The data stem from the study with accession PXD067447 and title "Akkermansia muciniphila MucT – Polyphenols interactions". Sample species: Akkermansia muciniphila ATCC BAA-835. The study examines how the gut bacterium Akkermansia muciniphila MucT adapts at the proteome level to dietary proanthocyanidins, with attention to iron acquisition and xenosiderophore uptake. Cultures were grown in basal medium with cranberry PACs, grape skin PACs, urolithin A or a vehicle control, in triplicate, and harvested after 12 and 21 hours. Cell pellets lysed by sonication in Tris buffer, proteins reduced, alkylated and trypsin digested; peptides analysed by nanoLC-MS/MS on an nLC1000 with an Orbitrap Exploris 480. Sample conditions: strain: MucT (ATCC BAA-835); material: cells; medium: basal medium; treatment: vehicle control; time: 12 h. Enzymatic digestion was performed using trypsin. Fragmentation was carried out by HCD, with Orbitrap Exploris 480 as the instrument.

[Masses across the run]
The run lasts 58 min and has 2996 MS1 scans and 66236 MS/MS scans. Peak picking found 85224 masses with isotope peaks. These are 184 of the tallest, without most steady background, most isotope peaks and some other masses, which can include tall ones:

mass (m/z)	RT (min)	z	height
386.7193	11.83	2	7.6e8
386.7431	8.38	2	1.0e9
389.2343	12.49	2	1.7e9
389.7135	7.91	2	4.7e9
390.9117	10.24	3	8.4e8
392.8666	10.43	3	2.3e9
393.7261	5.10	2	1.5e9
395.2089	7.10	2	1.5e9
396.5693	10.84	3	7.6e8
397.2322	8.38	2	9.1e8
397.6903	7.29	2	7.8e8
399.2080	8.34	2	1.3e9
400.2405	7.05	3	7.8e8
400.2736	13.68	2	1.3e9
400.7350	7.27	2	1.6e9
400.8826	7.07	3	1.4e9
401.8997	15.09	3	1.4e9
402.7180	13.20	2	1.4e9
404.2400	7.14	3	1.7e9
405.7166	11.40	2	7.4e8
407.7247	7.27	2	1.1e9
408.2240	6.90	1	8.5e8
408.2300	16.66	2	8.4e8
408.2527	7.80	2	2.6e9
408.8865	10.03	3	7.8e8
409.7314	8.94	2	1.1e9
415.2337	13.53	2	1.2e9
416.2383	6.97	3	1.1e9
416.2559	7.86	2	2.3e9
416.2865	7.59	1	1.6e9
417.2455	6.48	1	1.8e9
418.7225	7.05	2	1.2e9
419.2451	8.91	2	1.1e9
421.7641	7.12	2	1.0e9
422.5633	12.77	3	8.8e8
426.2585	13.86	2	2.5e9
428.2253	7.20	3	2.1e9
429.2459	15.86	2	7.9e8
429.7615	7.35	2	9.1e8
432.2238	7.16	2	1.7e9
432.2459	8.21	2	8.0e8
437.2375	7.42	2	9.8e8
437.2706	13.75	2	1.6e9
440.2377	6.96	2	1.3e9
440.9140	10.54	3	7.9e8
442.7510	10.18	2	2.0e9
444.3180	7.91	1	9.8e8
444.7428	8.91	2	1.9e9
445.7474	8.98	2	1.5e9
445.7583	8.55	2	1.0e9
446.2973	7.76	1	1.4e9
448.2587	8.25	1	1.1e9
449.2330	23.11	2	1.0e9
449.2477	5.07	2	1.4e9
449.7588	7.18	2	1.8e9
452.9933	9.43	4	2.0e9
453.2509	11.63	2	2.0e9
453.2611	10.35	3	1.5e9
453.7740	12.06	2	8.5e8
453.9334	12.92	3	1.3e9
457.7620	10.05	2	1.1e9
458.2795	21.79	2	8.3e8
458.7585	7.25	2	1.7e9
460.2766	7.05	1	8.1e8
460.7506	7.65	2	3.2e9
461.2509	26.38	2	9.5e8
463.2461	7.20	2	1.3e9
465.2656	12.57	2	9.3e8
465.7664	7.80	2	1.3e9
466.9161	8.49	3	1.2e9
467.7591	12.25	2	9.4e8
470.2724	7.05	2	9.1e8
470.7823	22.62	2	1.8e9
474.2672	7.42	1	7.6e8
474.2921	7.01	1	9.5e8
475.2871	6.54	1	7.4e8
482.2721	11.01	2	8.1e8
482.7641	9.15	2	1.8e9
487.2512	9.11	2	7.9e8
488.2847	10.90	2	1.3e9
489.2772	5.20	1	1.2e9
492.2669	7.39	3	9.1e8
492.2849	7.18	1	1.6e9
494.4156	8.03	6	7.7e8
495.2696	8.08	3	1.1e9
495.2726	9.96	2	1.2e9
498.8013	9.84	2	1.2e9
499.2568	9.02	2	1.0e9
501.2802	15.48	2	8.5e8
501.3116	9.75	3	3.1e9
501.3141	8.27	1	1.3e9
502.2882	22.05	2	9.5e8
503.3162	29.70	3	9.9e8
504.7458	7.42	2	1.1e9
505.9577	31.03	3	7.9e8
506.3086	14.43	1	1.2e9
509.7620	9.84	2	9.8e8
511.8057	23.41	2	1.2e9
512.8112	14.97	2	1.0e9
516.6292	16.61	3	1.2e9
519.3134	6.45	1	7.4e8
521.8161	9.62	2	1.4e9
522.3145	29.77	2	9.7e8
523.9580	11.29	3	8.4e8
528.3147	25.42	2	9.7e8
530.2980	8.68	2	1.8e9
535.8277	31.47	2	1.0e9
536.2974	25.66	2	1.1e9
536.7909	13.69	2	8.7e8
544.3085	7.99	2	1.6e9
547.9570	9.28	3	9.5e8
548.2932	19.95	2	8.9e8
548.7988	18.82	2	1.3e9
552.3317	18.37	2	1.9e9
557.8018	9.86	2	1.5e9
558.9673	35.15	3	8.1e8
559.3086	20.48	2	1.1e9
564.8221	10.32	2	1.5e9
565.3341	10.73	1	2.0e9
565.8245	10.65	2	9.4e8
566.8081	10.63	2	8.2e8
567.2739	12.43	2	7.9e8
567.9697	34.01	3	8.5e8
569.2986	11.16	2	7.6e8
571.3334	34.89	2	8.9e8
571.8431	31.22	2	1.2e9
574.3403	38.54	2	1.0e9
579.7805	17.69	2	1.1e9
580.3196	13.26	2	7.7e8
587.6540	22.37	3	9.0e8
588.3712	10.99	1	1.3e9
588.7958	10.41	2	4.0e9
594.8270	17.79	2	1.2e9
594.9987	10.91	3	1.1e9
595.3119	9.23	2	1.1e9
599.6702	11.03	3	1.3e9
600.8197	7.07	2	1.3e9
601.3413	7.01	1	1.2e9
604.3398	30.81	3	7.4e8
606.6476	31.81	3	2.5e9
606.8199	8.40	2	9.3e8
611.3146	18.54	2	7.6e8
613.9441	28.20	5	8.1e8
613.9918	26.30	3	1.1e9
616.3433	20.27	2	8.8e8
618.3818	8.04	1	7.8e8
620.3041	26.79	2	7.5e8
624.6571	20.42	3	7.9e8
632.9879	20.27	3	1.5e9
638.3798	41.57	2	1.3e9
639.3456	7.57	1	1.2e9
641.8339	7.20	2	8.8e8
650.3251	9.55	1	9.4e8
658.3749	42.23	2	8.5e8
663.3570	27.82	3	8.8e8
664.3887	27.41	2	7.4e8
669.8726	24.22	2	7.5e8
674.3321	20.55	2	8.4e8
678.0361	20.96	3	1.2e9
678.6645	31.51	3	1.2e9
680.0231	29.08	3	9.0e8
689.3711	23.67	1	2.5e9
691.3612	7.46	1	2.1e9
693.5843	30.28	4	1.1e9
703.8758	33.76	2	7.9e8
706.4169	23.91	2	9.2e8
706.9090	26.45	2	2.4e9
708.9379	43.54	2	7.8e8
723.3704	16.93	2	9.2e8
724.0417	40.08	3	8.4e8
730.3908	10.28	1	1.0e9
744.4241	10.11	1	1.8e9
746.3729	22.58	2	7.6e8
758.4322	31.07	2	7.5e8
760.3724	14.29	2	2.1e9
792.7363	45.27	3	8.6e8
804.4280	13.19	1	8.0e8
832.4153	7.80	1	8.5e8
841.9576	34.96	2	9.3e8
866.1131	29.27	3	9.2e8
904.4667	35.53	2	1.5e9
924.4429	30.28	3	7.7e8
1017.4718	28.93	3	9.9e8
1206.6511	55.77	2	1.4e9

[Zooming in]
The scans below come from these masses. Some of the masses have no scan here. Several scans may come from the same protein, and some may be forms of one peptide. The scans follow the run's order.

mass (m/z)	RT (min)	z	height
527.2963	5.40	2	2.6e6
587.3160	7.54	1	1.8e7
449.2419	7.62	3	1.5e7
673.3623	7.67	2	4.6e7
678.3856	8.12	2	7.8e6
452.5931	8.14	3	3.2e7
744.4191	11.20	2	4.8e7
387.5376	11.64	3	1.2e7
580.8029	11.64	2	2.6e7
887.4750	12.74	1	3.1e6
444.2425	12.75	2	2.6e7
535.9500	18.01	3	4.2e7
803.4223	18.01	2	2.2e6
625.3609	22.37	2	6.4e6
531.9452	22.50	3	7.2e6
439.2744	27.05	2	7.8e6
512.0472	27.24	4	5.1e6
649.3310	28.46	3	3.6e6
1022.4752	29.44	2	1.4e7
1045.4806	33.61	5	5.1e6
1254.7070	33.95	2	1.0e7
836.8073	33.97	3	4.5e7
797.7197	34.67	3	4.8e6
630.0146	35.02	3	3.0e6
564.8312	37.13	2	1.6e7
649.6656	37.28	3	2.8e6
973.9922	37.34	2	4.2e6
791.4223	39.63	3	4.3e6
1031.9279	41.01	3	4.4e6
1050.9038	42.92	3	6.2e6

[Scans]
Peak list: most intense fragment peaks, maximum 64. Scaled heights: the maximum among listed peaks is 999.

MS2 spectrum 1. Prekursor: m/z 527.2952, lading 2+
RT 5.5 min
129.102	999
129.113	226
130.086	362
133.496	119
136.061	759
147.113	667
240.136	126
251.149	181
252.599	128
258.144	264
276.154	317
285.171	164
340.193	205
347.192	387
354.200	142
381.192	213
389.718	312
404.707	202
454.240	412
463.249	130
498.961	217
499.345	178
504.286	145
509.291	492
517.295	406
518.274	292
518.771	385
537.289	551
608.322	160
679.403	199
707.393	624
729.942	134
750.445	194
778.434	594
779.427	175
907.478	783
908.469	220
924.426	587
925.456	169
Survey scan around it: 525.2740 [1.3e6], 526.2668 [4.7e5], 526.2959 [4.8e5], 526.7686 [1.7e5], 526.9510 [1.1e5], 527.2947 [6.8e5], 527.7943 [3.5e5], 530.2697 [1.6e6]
Assignment: RKHDAVAEK
Estimated probability: 0.99
What each peak is:
129.102 y1-H2O+
129.113 a1+
130.086 y1-NH3+
147.113 y1+
258.144 y2-H2O+
276.154 y2+
347.192 y3+
354.200 b6++
389.718 b7++
454.240 b8++
509.291 a4+
517.295 y5+
518.771 precursor-NH3++
537.289 b4+
608.322 b5+
679.403 a6+
707.393 b6+
778.434 b7+
907.478 b8+

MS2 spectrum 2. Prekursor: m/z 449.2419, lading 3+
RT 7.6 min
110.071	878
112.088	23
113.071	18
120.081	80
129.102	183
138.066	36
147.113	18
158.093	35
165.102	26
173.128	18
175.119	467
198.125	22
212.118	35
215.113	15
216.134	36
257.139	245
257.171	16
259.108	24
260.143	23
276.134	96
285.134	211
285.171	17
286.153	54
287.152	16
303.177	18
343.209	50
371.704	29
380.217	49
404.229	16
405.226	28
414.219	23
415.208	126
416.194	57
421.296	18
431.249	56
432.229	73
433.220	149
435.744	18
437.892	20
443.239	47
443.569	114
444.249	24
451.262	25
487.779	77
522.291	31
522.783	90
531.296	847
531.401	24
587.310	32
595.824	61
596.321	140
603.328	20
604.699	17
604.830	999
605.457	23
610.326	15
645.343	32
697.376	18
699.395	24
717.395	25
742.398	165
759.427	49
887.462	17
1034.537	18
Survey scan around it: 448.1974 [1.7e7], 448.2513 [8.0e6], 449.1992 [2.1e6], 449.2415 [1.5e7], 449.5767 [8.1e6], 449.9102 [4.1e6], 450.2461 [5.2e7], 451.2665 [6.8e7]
Assignment: HFSSKPYRPAR
Estimated probability: 0.99
What each peak is:
110.071 imm. H
112.088 imm. R-NH3
120.081 imm. F
158.093 y1-NH3+
175.119 y1+
198.125 SK-H2O internal
216.134 SK internal
257.139 a2+
285.134 b2+
343.209 y3+
371.704 y6-NH3++
380.217 y6++
443.239 precursor-H2O+++
443.569 precursor-NH3+++
487.779 y8++
522.291 y9-H2O++
522.783 y9-NH3++
531.296 y9++
595.824 y10-H2O++
596.321 y10-NH3++
604.830 y10++
645.343 y5-NH3+
742.398 y6-NH3+
759.427 y6+

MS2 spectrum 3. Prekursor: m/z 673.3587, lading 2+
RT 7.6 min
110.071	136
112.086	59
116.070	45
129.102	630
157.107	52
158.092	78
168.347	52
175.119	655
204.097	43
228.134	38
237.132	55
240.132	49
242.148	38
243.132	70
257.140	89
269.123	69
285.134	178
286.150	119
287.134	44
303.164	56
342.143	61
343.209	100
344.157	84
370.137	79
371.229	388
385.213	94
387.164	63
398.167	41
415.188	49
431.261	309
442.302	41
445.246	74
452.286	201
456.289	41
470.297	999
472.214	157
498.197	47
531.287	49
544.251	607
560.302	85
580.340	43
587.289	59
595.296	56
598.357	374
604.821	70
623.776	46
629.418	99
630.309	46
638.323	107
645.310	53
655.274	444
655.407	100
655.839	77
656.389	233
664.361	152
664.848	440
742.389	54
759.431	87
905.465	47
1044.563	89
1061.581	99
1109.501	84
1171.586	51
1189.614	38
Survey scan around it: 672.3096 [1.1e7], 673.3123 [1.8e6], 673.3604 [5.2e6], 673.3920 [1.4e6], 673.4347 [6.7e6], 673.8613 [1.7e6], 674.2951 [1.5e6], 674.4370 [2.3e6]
The same neutral mass as scan 2, in a different charge state and at about the same time. The peaks in common include scan 2's b2+, y1+, y3+, y6+, y9++ and y10++.
Assignment: HFSSKPYRPAR
Estimated probability: 0.99
What each peak is:
110.071 imm. H
112.086 imm. R-NH3
157.107 y1-H2O+
158.092 y1-NH3+
175.119 y1+
257.140 a2+
285.134 b2+
303.164 SSK internal
343.209 y3+
531.287 y9++
587.289 b5+
604.821 y10++
664.361 precursor-H2O++
664.848 precursor-NH3++
742.389 y6-NH3+
759.431 y6+
1044.563 y9-NH3+
1061.581 y9+
1171.586 b10+

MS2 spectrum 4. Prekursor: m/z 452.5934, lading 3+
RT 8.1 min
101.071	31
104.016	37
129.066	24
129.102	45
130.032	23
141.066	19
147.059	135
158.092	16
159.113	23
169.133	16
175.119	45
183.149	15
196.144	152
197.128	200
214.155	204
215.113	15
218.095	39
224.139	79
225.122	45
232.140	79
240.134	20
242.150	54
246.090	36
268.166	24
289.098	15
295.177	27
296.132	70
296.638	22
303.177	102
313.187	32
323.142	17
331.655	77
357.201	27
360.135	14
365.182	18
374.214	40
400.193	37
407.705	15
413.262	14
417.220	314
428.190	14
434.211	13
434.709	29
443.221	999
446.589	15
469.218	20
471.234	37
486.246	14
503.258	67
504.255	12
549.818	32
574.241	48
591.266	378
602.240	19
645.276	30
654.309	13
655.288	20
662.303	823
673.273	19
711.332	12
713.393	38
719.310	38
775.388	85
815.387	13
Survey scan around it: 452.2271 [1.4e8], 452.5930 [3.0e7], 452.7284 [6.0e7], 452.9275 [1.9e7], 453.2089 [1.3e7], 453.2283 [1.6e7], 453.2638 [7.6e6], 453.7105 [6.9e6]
Assignment: GSIKEKPIEGAAR
Estimated probability: 0.90
What each peak is:
158.092 y1-NH3+
175.119 y1+
240.134 b3-H2O+
313.187 b6-H2O++
357.201 y7++
374.214 y4+
446.589 precursor-H2O+++
503.258 y5+
549.818 y10++
713.393 y7+

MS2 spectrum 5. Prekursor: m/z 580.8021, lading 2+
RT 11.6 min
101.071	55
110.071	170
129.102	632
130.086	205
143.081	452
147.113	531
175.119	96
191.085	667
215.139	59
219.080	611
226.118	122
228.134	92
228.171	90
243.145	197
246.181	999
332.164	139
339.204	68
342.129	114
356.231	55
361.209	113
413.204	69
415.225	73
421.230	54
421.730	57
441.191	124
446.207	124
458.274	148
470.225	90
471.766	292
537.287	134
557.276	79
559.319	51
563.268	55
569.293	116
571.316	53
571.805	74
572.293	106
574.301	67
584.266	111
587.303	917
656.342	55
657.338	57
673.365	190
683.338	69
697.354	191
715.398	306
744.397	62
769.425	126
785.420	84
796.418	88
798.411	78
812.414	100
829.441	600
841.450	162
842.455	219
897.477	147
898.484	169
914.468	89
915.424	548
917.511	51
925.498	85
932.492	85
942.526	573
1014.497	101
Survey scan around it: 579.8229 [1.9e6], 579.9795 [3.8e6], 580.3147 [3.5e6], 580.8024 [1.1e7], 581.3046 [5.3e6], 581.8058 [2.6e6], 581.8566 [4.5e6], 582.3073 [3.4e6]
Assignment: SMLNKPEDVK
Estimated probability: 0.99
What each peak is:
129.102 y1-H2O+
130.086 y1-NH3+
147.113 y1+
191.085 a2+
219.080 b2+
228.134 LN internal
228.171 y2-H2O+
243.145 NK internal
246.181 y2+
332.164 b3+
342.129 PED internal
356.231 LNK internal
361.209 y3+
415.225 y7++
446.207 b4+
470.225 KPED internal
471.766 y8++
537.287 y9++
557.276 b5-NH3+
569.293 y5-H2O+
572.293 precursor-NH3++
574.301 b5+
587.303 y5+
715.398 y6+
812.414 y7-NH3+
829.441 y7+
915.424 b8+
925.498 y8-NH3+
942.526 y8+
1014.497 b9+
Another precursor seems to contribute: ILREQEQPANTPVSR, charge 3, m/z 579.98; its peaks: y1+ 175.119, y4+ 458.274, y5+ 559.319, y6+ 673.365, y7+ 744.397, b6+ 769.425, y8+ 841.450, b7+ 897.477

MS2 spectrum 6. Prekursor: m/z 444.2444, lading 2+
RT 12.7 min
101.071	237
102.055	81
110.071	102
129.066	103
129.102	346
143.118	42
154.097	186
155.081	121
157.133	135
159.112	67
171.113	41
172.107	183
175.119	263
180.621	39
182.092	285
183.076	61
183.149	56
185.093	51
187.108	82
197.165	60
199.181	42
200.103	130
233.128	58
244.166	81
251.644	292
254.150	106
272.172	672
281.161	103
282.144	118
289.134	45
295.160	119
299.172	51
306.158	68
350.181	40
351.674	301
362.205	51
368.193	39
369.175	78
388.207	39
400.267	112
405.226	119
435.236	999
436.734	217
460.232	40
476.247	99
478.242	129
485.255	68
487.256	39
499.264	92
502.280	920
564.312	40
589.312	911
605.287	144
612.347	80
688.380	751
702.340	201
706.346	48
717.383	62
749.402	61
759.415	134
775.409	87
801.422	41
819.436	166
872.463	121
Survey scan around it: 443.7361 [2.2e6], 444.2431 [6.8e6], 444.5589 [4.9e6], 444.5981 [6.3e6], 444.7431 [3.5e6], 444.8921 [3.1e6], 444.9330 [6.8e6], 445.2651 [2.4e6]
Assignment: QAVSPVMR
Estimated probability: 0.99
What each peak is:
101.071 a1+
143.118 AV-CO internal
159.112 VS-CO internal
171.113 AV internal
172.107 a2+
175.119 y1+
182.092 b2-H2O+
183.076 b2-NH3+
185.093 SP internal
187.108 VS internal
200.103 b2+
251.644 y4++
281.161 b3-H2O+
282.144 b3-NH3+
289.134 y2-NH3+
295.160 y5++
299.172 b3+
306.158 y2+
368.193 b4-H2O+
369.175 b4-NH3+
405.226 y3+
435.236 precursor-H2O++
485.255 y4-NH3+
502.280 y4+
564.312 b6-H2O+
589.312 y5+
688.380 y6+
759.415 y7+
Another precursor seems to contribute: GAETTPYLHGTGK, charge 3, m/z 444.56; its peaks: b2+ 129.066, y4+ 362.205, y5+ 499.264, y6+ 612.347, y7+ 775.409, y8+ 872.463

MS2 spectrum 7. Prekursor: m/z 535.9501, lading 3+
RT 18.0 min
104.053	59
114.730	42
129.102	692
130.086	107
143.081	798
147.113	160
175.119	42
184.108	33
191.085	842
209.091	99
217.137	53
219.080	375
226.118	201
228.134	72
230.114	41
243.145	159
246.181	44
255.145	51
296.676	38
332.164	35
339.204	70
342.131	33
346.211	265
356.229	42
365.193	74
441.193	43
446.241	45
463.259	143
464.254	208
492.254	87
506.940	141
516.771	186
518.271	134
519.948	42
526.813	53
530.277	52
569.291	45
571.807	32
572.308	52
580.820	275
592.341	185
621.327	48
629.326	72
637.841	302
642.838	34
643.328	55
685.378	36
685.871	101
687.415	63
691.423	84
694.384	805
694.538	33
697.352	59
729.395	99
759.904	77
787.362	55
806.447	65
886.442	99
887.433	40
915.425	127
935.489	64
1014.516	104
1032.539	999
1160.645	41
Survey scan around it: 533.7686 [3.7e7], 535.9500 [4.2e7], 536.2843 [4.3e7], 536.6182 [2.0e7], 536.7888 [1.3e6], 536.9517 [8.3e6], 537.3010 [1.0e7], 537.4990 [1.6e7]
Compared with scan 5, this peptide measures about 445.24 Da heavier. Shared peaks include scan 5's b2+, b3+, b8+, y1+ and y2+. Moved by the same mass, divided by the ion's charge: that scan's y3+ to 806.447 (y7+ here), y5+ to 1032.539 (y9+ here), y6+ to 1160.645 (y10+ here), y7++ to 637.841 (y11++ here), y8++ to 694.384 (y12++ here).
Assignment: SMLNKPEDVKSMVK
Estimated probability: 0.99
What each peak is:
104.053 imm. M
129.102 y1-H2O+
130.086 y1-NH3+
147.113 y1+
191.085 a2+
219.080 b2+
228.134 LN internal
243.145 NK internal
246.181 y2+
296.676 y5++
332.164 b3+
342.131 PED internal
346.211 y6++
356.229 LNK internal
446.241 y4-H2O+
463.259 y12+++
464.254 y4+
506.940 y13+++
516.771 y9++
530.277 precursor-NH3+++
569.291 PEDVK internal
572.308 y10-NH3++
580.820 y10++
629.326 y11-NH3++
637.841 y11++
685.378 y12-H2O++
685.871 y12-NH3++
691.423 y6+
694.384 y12++
759.904 y13++
806.447 y7+
887.433 a8+
915.425 b8+
935.489 y8+
1032.539 y9+
1160.645 y10+

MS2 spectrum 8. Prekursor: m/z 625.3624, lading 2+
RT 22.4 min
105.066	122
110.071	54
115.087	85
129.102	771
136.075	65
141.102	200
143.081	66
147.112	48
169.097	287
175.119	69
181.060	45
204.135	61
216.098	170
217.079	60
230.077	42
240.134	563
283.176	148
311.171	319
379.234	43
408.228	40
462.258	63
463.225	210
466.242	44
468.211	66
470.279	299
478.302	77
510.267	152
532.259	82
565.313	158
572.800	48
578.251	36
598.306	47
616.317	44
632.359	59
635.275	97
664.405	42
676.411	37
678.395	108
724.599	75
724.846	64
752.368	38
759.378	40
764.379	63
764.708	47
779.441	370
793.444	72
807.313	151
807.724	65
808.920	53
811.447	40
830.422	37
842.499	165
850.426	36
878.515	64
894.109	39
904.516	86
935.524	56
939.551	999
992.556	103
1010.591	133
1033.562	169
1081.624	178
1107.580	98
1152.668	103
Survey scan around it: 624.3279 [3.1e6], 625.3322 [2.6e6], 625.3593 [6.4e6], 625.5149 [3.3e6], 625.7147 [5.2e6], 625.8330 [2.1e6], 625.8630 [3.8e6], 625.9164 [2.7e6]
Assignment: PAAAPPIAVSVEK
Estimated probability: 0.99
What each peak is:
115.087 AA-CO internal
129.102 y1-H2O+
141.102 a2+
143.081 AA internal
147.112 y1+
169.097 b2+
240.134 b3+
283.176 a4+
311.171 b4+
379.234 APPI internal
408.228 b5+
462.258 y4+
470.279 y9++
478.302 PPIAV internal
632.359 y6+
842.499 y8+
939.551 y9+
1010.591 y10+
1081.624 y11+
1152.668 y12+

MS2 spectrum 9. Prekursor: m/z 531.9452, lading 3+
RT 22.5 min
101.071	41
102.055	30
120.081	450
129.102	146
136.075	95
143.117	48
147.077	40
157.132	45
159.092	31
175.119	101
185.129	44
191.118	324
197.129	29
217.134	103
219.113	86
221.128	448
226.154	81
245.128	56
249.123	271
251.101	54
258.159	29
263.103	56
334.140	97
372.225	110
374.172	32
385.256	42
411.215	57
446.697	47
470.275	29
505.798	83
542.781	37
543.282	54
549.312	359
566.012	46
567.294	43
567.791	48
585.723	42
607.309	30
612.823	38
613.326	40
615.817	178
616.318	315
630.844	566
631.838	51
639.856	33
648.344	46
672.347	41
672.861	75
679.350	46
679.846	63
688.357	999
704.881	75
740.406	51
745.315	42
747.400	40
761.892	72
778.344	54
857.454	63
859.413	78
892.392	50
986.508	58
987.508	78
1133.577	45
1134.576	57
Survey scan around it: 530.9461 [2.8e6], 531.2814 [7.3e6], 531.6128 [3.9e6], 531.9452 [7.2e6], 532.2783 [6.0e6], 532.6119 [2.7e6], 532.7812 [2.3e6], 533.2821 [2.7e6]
Assignment: AFDYSANNARVPLR
Estimated probability: 0.99
What each peak is:
120.081 imm. F
136.075 imm. Y
175.119 y1+
191.118 a2+
197.129 VP internal
219.113 b2+
251.101 YS internal
263.103 FD internal
334.140 b3+
385.256 y3+
470.275 y8++
505.798 y9++
549.312 y10++
630.844 y11++
679.350 y12-H2O++
679.846 y12-NH3++
688.357 y12++
761.892 y13++
Another precursor seems to contribute: TFIPFEGKHYPKQ, charge 3, m/z 531.28; its peaks: y1+ 147.077, b2+ 249.123, y3+ 372.225, y5+ 672.347, y8+ 986.508, y9+ 1133.577

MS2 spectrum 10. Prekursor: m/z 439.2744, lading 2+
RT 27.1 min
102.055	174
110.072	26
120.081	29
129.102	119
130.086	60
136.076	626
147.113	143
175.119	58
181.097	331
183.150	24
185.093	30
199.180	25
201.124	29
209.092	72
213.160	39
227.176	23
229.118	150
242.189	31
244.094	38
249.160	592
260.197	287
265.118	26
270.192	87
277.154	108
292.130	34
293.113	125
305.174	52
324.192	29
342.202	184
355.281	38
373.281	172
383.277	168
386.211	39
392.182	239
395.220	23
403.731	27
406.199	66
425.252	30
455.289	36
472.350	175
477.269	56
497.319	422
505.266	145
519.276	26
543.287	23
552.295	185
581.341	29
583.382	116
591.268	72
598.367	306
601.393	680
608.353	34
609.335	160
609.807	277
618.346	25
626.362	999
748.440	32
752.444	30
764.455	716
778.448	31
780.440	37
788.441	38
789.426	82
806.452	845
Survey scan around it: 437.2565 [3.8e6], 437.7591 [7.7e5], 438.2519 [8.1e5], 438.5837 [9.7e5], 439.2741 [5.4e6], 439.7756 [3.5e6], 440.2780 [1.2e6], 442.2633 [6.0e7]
Assignment: LYEVILK
Estimated probability: 0.99
What each peak is:
102.055 imm. E
129.102 y1-H2O+
130.086 y1-NH3+
136.076 imm. Y
147.113 y1+
242.189 y2-H2O+
249.160 a2+
260.197 y2+
277.154 b2+
324.192 EVI-H2O internal
342.202 EVI internal
373.281 y3+
392.182 YEV internal
406.199 b3+
455.289 EVIL internal
472.350 y4+
477.269 a4+
505.266 b4+
583.382 y5-H2O+
601.393 y5+
618.346 b5+
764.455 y6+

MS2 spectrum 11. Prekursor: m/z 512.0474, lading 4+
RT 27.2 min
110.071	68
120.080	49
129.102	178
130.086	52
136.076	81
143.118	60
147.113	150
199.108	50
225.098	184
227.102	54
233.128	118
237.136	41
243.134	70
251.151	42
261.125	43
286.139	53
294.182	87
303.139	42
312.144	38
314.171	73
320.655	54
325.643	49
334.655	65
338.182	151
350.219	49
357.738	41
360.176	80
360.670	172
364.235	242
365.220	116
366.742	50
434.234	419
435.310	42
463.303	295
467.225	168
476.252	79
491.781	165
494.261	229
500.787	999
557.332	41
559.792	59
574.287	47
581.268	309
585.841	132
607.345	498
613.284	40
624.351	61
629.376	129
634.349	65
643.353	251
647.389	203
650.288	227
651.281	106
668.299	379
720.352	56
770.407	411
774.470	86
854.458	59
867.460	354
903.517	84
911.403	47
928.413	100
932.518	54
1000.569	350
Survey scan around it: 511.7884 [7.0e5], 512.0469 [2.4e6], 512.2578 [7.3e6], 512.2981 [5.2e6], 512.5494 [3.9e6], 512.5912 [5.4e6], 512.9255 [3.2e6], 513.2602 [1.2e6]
Assignment: ILHVPSLDGLPEEEKKLK
Estimated probability: 0.99
What each peak is:
110.071 imm. H
129.102 y1-H2O+
130.086 y1-NH3+
147.113 y1+
286.139 LDG internal
350.219 LHV internal
364.235 b3+
435.310 a4+
463.303 b4+
491.781 y8-H2O++
500.787 y8++
557.332 y9++
585.841 y10++
613.284 PEEEK internal
629.376 b6-H2O+
634.349 y11-H2O++
643.353 y11++
647.389 b6+
774.470 y6+
903.517 y7+
932.518 b9+
1000.569 y8+
Another precursor seems to contribute: SHLENSPYLEAFK, charge 3, m/z 512.26; its peaks: b2+ 225.098, y2+ 294.182, b3+ 338.182, y3+ 365.220, b4+ 467.225, y4+ 494.261, b5+ 581.268, y5+ 607.345, b6+ 668.299, y6+ 770.407, y7+ 867.460, b8+ 928.413

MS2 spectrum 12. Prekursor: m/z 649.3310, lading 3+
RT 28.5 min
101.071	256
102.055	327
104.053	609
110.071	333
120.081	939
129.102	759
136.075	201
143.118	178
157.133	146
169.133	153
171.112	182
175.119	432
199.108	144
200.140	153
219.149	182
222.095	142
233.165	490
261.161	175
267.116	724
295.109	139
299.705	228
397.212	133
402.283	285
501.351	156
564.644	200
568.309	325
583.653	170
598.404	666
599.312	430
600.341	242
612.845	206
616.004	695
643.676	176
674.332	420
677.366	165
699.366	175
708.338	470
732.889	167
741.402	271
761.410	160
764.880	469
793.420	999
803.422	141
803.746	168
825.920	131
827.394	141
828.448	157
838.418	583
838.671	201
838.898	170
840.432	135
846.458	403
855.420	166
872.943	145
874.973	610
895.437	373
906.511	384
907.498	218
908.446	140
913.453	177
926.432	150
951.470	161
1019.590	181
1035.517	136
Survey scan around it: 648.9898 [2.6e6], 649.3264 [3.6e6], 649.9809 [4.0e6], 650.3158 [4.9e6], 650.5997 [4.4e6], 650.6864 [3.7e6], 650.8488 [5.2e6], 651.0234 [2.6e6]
Assignment: MYEGQTCLIIPEKTYR via the M+1 peak
Estimated probability: 0.80
What each peak is:
101.071 imm. Q
102.055 imm. E
104.053 imm. M
136.075 imm. Y
175.119 y1+
267.116 a2+
295.109 b2+
397.212 y6++
732.889 y12++
761.410 y13++
793.420 y6+
825.920 y14++
906.511 y7+
1019.590 y8+

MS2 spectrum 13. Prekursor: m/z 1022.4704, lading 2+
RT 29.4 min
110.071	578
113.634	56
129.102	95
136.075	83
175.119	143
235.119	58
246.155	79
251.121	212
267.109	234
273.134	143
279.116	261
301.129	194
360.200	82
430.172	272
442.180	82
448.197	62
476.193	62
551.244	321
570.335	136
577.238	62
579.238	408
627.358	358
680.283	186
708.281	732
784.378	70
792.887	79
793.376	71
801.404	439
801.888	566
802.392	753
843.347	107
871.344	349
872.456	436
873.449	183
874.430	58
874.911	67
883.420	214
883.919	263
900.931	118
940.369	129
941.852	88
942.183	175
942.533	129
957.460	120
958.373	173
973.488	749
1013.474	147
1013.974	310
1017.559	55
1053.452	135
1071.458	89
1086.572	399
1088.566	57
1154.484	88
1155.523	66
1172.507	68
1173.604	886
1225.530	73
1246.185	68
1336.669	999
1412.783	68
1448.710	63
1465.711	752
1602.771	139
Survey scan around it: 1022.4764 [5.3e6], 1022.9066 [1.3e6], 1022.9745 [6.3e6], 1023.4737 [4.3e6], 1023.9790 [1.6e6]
Assignment: unassigned

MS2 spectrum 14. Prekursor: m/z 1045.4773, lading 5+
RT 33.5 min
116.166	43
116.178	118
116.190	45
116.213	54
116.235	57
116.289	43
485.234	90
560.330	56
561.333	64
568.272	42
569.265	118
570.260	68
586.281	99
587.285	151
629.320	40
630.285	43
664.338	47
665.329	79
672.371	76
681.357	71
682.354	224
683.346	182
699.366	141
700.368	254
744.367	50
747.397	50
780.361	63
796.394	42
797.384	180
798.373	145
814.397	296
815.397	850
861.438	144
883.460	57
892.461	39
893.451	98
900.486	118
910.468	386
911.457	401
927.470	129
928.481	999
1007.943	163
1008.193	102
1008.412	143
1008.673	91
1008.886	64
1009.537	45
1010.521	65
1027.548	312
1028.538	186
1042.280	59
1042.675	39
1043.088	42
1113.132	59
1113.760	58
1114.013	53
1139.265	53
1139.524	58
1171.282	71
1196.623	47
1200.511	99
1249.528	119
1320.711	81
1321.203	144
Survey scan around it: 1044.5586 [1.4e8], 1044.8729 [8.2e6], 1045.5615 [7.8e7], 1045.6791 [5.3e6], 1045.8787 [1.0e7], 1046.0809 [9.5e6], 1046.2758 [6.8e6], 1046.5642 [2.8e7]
Assignment: unidentified

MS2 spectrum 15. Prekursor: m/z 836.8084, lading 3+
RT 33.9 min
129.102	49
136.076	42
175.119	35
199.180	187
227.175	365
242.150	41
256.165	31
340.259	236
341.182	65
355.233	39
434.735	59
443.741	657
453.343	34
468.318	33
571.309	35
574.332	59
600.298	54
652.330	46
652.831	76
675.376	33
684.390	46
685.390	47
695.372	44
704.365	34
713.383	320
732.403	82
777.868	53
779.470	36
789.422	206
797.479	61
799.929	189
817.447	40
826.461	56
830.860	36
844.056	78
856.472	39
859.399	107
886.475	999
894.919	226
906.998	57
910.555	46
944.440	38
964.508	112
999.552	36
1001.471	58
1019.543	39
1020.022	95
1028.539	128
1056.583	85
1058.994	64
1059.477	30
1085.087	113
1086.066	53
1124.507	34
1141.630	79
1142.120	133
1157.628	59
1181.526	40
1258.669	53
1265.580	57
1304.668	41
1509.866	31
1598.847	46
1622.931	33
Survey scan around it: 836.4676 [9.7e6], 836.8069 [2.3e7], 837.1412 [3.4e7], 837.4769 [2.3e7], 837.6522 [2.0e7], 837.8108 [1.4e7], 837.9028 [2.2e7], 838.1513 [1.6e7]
Assignment: ILLLQDTLPDKTTGLPGGTGSAIAR
Estimated probability: 0.99
What each peak is:
175.119 y1+
199.180 a2+
227.175 b2+
242.150 LQ internal
256.165 AIA internal
340.259 b3+
341.182 PDK internal
355.233 LLQ internal
434.735 y10-H2O++
443.741 y10++
453.343 b4+
468.318 LLLQ internal
574.332 y6+
600.298 PDKTTG internal
675.376 y7+
732.403 y8+
779.470 b7-H2O+
789.422 y9+
797.479 b7+
799.929 y17++
856.472 y18++
886.475 y10+
906.998 y19++
910.555 b8+
964.508 y20++
999.552 y11+
1019.543 y21-H2O++
1020.022 y21-NH3++
1028.539 y21++
1056.583 y12+
1085.087 y22++
1141.630 y23++
1157.628 y13+
1258.669 y14+
1509.866 b14+
1598.847 y17+
1622.931 b15+

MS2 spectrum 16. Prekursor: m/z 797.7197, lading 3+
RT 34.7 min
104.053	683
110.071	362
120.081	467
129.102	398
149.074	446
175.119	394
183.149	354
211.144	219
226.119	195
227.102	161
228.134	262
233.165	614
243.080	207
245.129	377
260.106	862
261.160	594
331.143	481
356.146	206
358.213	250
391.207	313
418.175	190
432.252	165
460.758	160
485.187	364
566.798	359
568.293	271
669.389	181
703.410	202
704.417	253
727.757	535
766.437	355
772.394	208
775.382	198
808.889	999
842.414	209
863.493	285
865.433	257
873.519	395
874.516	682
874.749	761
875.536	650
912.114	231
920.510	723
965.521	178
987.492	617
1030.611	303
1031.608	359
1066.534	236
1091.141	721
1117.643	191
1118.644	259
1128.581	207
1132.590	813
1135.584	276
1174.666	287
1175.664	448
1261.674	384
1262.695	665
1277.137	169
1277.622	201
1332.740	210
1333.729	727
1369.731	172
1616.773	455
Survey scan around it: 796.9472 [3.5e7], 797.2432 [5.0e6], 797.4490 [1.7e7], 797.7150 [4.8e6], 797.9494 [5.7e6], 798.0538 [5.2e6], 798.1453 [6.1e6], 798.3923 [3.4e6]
Assignment: MQASPFLPEEEPDGPPPLHFR
Estimated probability: 0.99
What each peak is:
104.053 imm. M
110.071 imm. H
120.081 imm. F
175.119 y1+
243.080 b2-NH3+
260.106 b2+
331.143 b3+
356.146 PEE internal
358.213 PFL internal
418.175 b4+
432.252 y7++
460.758 y8++
485.187 PEEE internal
566.798 y10++
669.389 y5+
766.437 y6+
775.382 b7+
808.889 y14++
863.493 y7+
865.433 y15++
920.510 y8+
987.492 y17++
1066.534 y19++
1132.590 y10+
1616.773 y14+

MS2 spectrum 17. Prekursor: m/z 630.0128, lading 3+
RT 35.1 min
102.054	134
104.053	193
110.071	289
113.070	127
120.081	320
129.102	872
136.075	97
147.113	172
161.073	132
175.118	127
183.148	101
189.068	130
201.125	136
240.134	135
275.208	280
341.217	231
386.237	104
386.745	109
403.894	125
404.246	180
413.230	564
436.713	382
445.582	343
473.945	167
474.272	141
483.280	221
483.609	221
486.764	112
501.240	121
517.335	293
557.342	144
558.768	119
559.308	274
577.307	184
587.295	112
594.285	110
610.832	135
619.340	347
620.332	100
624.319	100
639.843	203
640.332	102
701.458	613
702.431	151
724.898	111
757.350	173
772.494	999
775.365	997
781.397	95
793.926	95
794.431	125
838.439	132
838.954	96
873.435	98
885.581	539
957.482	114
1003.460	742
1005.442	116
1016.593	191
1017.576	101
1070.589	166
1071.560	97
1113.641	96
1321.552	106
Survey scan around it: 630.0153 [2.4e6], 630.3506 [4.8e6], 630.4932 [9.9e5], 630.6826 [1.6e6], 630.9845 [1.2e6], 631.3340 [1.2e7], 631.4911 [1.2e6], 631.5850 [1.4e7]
Assignment: GMLKESEPMLAALLEKK
Estimated probability: 0.99
What each peak is:
102.054 imm. E
104.053 imm. M
129.102 y1-H2O+
147.113 y1+
161.073 a2+
189.068 b2+
275.208 y2+
386.237 y3-H2O+
386.745 y7++
404.246 y3+
413.230 b4-NH3+
436.713 b8++
517.335 y4+
557.342 y10++
558.768 b10++
594.285 b11++
701.458 y6+
757.350 b7-H2O+
772.494 y7+
775.365 b7+
885.581 y8+
1003.460 b9+

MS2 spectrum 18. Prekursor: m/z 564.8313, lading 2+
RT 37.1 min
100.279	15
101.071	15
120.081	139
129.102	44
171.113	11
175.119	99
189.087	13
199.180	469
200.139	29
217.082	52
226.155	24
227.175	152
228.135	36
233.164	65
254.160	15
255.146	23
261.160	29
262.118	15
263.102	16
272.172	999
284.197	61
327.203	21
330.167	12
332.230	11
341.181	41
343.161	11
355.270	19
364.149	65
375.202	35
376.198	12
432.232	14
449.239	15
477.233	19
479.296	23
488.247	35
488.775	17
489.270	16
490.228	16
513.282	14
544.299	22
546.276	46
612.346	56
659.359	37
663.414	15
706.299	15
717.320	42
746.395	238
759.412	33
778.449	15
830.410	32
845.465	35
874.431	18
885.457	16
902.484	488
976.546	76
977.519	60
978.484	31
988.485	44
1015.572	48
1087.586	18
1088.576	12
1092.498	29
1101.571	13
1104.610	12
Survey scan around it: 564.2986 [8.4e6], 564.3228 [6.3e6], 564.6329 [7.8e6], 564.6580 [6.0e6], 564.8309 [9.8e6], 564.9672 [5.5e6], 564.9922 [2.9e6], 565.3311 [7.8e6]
Assignment: LLGVSLNWAR
Estimated probability: 0.99
What each peak is:
171.113 LG internal
175.119 y1+
199.180 a2+
200.139 LN-CO internal
227.175 b2+
228.135 LN internal
284.197 b3+
432.232 y3+
546.276 y4+
659.359 y5+
746.395 y6+
845.465 y7+
885.457 y8-NH3+
902.484 y8+
1015.572 y9+
Another precursor seems to contribute: LFNLVQPTDAIFGKK, charge 3, m/z 564.33; its peaks: b2+ 261.160, y3+ 332.230, b3+ 375.202, y4+ 479.296, y6+ 663.414, y7+ 778.449, y9+ 976.546, y10+ 1104.610

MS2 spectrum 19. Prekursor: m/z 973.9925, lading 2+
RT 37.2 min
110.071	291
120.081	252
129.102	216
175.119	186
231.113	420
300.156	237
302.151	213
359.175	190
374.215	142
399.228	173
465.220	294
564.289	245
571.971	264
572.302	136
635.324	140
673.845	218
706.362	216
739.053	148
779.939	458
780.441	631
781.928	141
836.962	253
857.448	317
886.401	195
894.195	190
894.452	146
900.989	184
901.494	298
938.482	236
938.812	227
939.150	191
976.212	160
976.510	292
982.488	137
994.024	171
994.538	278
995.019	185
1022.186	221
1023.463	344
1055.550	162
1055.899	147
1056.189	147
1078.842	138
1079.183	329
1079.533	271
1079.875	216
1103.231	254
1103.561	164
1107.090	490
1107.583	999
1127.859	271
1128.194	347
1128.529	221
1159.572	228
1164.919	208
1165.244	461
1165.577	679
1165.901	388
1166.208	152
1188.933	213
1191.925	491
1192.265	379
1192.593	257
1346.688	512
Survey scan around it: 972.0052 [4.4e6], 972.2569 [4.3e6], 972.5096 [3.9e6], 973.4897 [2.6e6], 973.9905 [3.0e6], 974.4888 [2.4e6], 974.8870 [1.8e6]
Assignment: LAC(+71.04)LEPLIHYAYDQAR
Estimated probability: 0.40
What each peak is:
110.071 imm. H
175.119 y1+
359.175 b3+
374.215 y3+
673.845 y11++
886.401 y7+
1023.463 y8+
1346.688 y11+

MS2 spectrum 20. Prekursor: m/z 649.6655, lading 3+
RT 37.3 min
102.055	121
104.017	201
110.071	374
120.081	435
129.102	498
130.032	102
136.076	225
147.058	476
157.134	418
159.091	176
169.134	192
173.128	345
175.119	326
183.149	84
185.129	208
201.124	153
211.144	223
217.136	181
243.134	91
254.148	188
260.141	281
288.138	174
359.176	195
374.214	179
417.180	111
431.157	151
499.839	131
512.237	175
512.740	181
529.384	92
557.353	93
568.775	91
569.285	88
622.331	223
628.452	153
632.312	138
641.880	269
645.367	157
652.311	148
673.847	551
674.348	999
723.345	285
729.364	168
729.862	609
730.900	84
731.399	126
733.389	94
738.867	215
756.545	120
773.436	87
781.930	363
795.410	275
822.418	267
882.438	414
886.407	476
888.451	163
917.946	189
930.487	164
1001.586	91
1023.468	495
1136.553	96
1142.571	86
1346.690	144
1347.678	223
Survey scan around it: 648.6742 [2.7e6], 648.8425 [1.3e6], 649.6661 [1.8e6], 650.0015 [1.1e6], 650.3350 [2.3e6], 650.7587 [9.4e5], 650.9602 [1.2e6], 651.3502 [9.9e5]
Assignment: LAC(+71.04)LEPLIHYAYDQAR
Estimated probability: 0.70
What each peak is:
102.055 imm. E
110.071 imm. H
136.076 imm. Y
157.134 a2+
175.119 y1+
185.129 b2+
359.176 b3+
374.214 y3+
417.180 C(+71.04)LE internal
512.237 y8++
512.740 y8++ isotope
568.775 y9++
652.311 y5+
673.847 y11++
723.345 y6+
729.364 y12-H2O++
886.407 y7+
1023.468 y8+
1136.553 y9+
1346.690 y11+

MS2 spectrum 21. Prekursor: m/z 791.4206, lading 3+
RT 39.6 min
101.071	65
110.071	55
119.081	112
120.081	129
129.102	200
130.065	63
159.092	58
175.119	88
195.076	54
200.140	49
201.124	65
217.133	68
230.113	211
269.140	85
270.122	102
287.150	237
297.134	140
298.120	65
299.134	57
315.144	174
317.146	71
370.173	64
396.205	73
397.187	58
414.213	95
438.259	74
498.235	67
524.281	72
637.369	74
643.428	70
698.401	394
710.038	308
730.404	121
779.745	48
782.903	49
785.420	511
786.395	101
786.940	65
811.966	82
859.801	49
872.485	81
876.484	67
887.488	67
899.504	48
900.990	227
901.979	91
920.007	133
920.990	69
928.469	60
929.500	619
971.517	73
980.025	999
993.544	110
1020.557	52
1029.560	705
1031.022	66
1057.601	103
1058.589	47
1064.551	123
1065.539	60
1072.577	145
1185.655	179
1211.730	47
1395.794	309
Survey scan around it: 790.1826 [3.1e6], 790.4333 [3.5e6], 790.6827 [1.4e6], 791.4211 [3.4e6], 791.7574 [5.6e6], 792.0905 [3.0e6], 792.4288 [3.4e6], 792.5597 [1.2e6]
Assignment: QWVTGGGNLWLIGDRGLSVSTR
Estimated probability: 0.99
What each peak is:
101.071 a1+
159.092 imm. W
175.119 y1+
201.124 VT internal
287.150 a2+
297.134 b2-H2O+
298.120 b2-NH3+
315.144 b2+
396.205 b3-H2O+
397.187 b3-NH3+
414.213 b3+
438.259 y8++
498.235 b4-NH3+
524.281 y10++
637.369 y12++
730.404 y13++
785.420 precursor-H2O+++
786.940 y14++
872.485 y16++
900.990 y17++
920.990 y18-NH3++
929.500 y18++
971.517 y19-NH3++
980.025 y19++
1020.557 y20-H2O++
1029.560 y20++

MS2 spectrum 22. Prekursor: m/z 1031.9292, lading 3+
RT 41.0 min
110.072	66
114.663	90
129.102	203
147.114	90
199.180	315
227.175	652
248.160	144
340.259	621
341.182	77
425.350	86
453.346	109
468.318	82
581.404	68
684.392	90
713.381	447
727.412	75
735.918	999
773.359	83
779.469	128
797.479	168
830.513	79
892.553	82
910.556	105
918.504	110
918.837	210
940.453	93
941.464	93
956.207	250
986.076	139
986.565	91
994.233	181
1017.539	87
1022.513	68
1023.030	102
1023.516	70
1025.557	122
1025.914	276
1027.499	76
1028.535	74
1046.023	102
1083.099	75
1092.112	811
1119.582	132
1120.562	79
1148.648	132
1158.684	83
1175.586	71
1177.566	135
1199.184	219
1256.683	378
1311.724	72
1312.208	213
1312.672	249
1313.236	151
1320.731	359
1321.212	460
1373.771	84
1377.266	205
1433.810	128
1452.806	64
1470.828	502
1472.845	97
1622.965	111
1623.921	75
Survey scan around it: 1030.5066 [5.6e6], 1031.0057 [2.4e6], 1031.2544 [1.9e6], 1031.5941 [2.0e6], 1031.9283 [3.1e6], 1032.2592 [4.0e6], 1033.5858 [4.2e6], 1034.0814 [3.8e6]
Assignment: ILLLQDTLPDKTTGLPGGTGSAIARELLTK via the M+1 peak
Estimated probability: 0.99
What each peak is:
129.102 y1-H2O+
147.114 y1+
199.180 a2+
227.175 b2+
248.160 y2+
340.259 b3+
341.182 PDK internal
425.350 a4+
453.346 b4+
468.318 LLLQ internal
581.404 b5+
727.412 y15-NH3++
735.918 y15++
779.469 b7-H2O+
797.479 b7+
830.513 y7+
892.553 b8-H2O+
910.556 b8+
918.504 y27+++
918.837 y27+++ isotope
956.207 y28+++
986.076 y20++
1025.914 precursor-NH3+++
1083.099 y22-H2O++
1092.112 y22++
1148.648 y23++
1158.684 y11+
1199.184 y24++
1256.683 y25++
1311.724 y26-H2O++
1312.208 y26-NH3++
1320.731 y26++
1373.771 y14+
1377.266 y27++
1433.810 y28++
1452.806 b13+
1470.828 y15+
1622.965 b15+
1623.921 y17-NH3+

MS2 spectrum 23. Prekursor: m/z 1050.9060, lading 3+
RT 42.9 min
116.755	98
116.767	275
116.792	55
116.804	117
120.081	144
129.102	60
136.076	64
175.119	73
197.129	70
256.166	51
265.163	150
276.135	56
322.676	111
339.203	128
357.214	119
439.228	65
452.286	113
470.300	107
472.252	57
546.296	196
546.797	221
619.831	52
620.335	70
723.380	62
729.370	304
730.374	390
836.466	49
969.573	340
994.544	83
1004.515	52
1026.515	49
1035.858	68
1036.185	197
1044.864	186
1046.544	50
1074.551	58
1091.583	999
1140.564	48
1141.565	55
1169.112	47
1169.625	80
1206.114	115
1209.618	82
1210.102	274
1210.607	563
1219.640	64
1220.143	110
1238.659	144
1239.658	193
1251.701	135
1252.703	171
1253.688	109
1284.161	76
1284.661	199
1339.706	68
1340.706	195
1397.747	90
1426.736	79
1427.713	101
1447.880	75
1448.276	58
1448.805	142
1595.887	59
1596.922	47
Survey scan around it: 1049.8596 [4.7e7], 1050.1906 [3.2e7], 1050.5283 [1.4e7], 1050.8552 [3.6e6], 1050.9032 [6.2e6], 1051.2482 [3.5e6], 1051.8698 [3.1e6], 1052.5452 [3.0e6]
Assignment: AALTLLETRPGGAPVFQ(+0.98)STFPGTLNGLTYR via the M+1 peak
Estimated probability: 0.70
Competing matches: AALTLLETRPGGAPVFQSTFPGTLNGLTYR via the M+2 peak (prob. 0.20)
Deamidation and a 13C precursor both add about 1 Da.
What each peak is, taking the likeliest candidate:
120.081 imm. F
136.076 imm. Y
175.119 y1+
197.129 PV internal
256.166 b3+
339.203 b4-H2O+
357.214 b4+
439.228 y3+
452.286 b5-H2O+
470.300 b5+
546.296 y10++
546.797 y10++ isotope
619.831 y11++
620.335 y11++ isotope
723.380 y6+
836.466 y7+
969.573 b9+
994.544 y9+
1074.551 y10-NH3+
1091.583 y10+
1169.112 y22++
1210.607 y23-H2O++
1219.640 y23++
1220.143 y23++ isotope
1238.659 y11+
1239.658 y11+ isotope
1251.701 b13+
1252.703 b13+ isotope
1284.161 y24++
1284.661 y24++ isotope
1339.706 y12+
1340.706 y25++
1397.747 b28-H2O++
1426.736 y13+

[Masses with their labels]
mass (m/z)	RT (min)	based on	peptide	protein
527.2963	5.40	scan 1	RKHDAVAEK	Uncharacterized protein (B2UMH9)
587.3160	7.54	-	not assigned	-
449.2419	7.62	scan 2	HFSSKPYRPAR	Uncharacterized protein (B2UMH9)
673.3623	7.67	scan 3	HFSSKPYRPAR	Uncharacterized protein (B2UMH9)
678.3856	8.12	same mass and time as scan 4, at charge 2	GSIKEKPIEGAAR	Uncharacterized protein (B2URA9)
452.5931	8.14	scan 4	GSIKEKPIEGAAR	Uncharacterized protein (B2URA9)
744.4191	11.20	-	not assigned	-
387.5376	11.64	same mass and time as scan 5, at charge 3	SMLNKPEDVK	Uncharacterized protein (B2UMH9)
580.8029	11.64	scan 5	SMLNKPEDVK	Uncharacterized protein (B2UMH9)
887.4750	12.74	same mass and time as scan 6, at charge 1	QAVSPVMR	Uncharacterized protein (B2UMH9)
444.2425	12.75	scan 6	QAVSPVMR	Uncharacterized protein (B2UMH9)
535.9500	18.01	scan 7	SMLNKPEDVKSMVK	Uncharacterized protein (B2UMH9)
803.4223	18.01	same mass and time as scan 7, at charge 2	SMLNKPEDVKSMVK	Uncharacterized protein (B2UMH9)
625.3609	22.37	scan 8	PAAAPPIAVSVEK	Uncharacterized protein (B2URA9)
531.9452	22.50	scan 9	AFDYSANNARVPLR	Uncharacterized protein (B2URA9)
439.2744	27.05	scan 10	LYEVILK	Uncharacterized protein (B2UMH9)
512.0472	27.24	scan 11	ILHVPSLDGLPEEEKKLK	Uncharacterized protein (B2URA9)
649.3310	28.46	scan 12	MYEGQTCLIIPEKTYR via the M+1 peak (uncertain)	Uncharacterized protein (B2URA9), if the peptide is right
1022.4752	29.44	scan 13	not assigned	-
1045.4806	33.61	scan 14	not assigned	-
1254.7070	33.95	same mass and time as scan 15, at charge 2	ILLLQDTLPDKTTGLPGGTGSAIAR	Uncharacterized protein (B2UMH9)
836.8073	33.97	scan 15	ILLLQDTLPDKTTGLPGGTGSAIAR	Uncharacterized protein (B2UMH9)
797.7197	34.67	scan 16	MQASPFLPEEEPDGPPPLHFR	Uncharacterized protein (B2URA9)
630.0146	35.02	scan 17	GMLKESEPMLAALLEKK	Uncharacterized protein (B2UMH9)
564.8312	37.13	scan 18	LLGVSLNWAR	Uncharacterized protein (B2UMH9)
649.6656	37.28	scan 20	LAC(+71.04)LEPLIHYAYDQAR (uncertain)	Uncharacterized protein (B2UMH9), if the peptide is right
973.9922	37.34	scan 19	LAC(+71.04)LEPLIHYAYDQAR (only a guess)	Uncharacterized protein (B2UMH9), if the peptide is right
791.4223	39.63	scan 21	QWVTGGGNLWLIGDRGLSVSTR	Uncharacterized protein (B2URA9)
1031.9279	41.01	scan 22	ILLLQDTLPDKTTGLPGGTGSAIARELLTK via the M+1 peak	Uncharacterized protein (B2UMH9)
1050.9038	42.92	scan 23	AALTLLETRPGGAPVFQ(+0.98)STFPGTLNGLTYR via the M+1 peak (uncertain)	Uncharacterized protein (B2URA9)

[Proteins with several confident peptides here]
- Scans 1, 2, 3, 5, 6, 7, 10, 15, 17, 18 and 22: 10 peptides of Uncharacterized protein (Amuc_1717, B2UMH9). These scans cover residues 6-16, 115-131, 146-155, 160-175 and 211-262 of its 530 residues. Scans 19 and 20 may belong here too.
- Scans 4, 8, 9, 11, 16, 21 and 23: 7 peptides of Uncharacterized protein (Amuc_1169, B2URA9). These scans cover residues 29-55, 197-218, 225-242, 382-394, 422-451 and 469-489 of its 527 residues. Scan 12 may belong here too.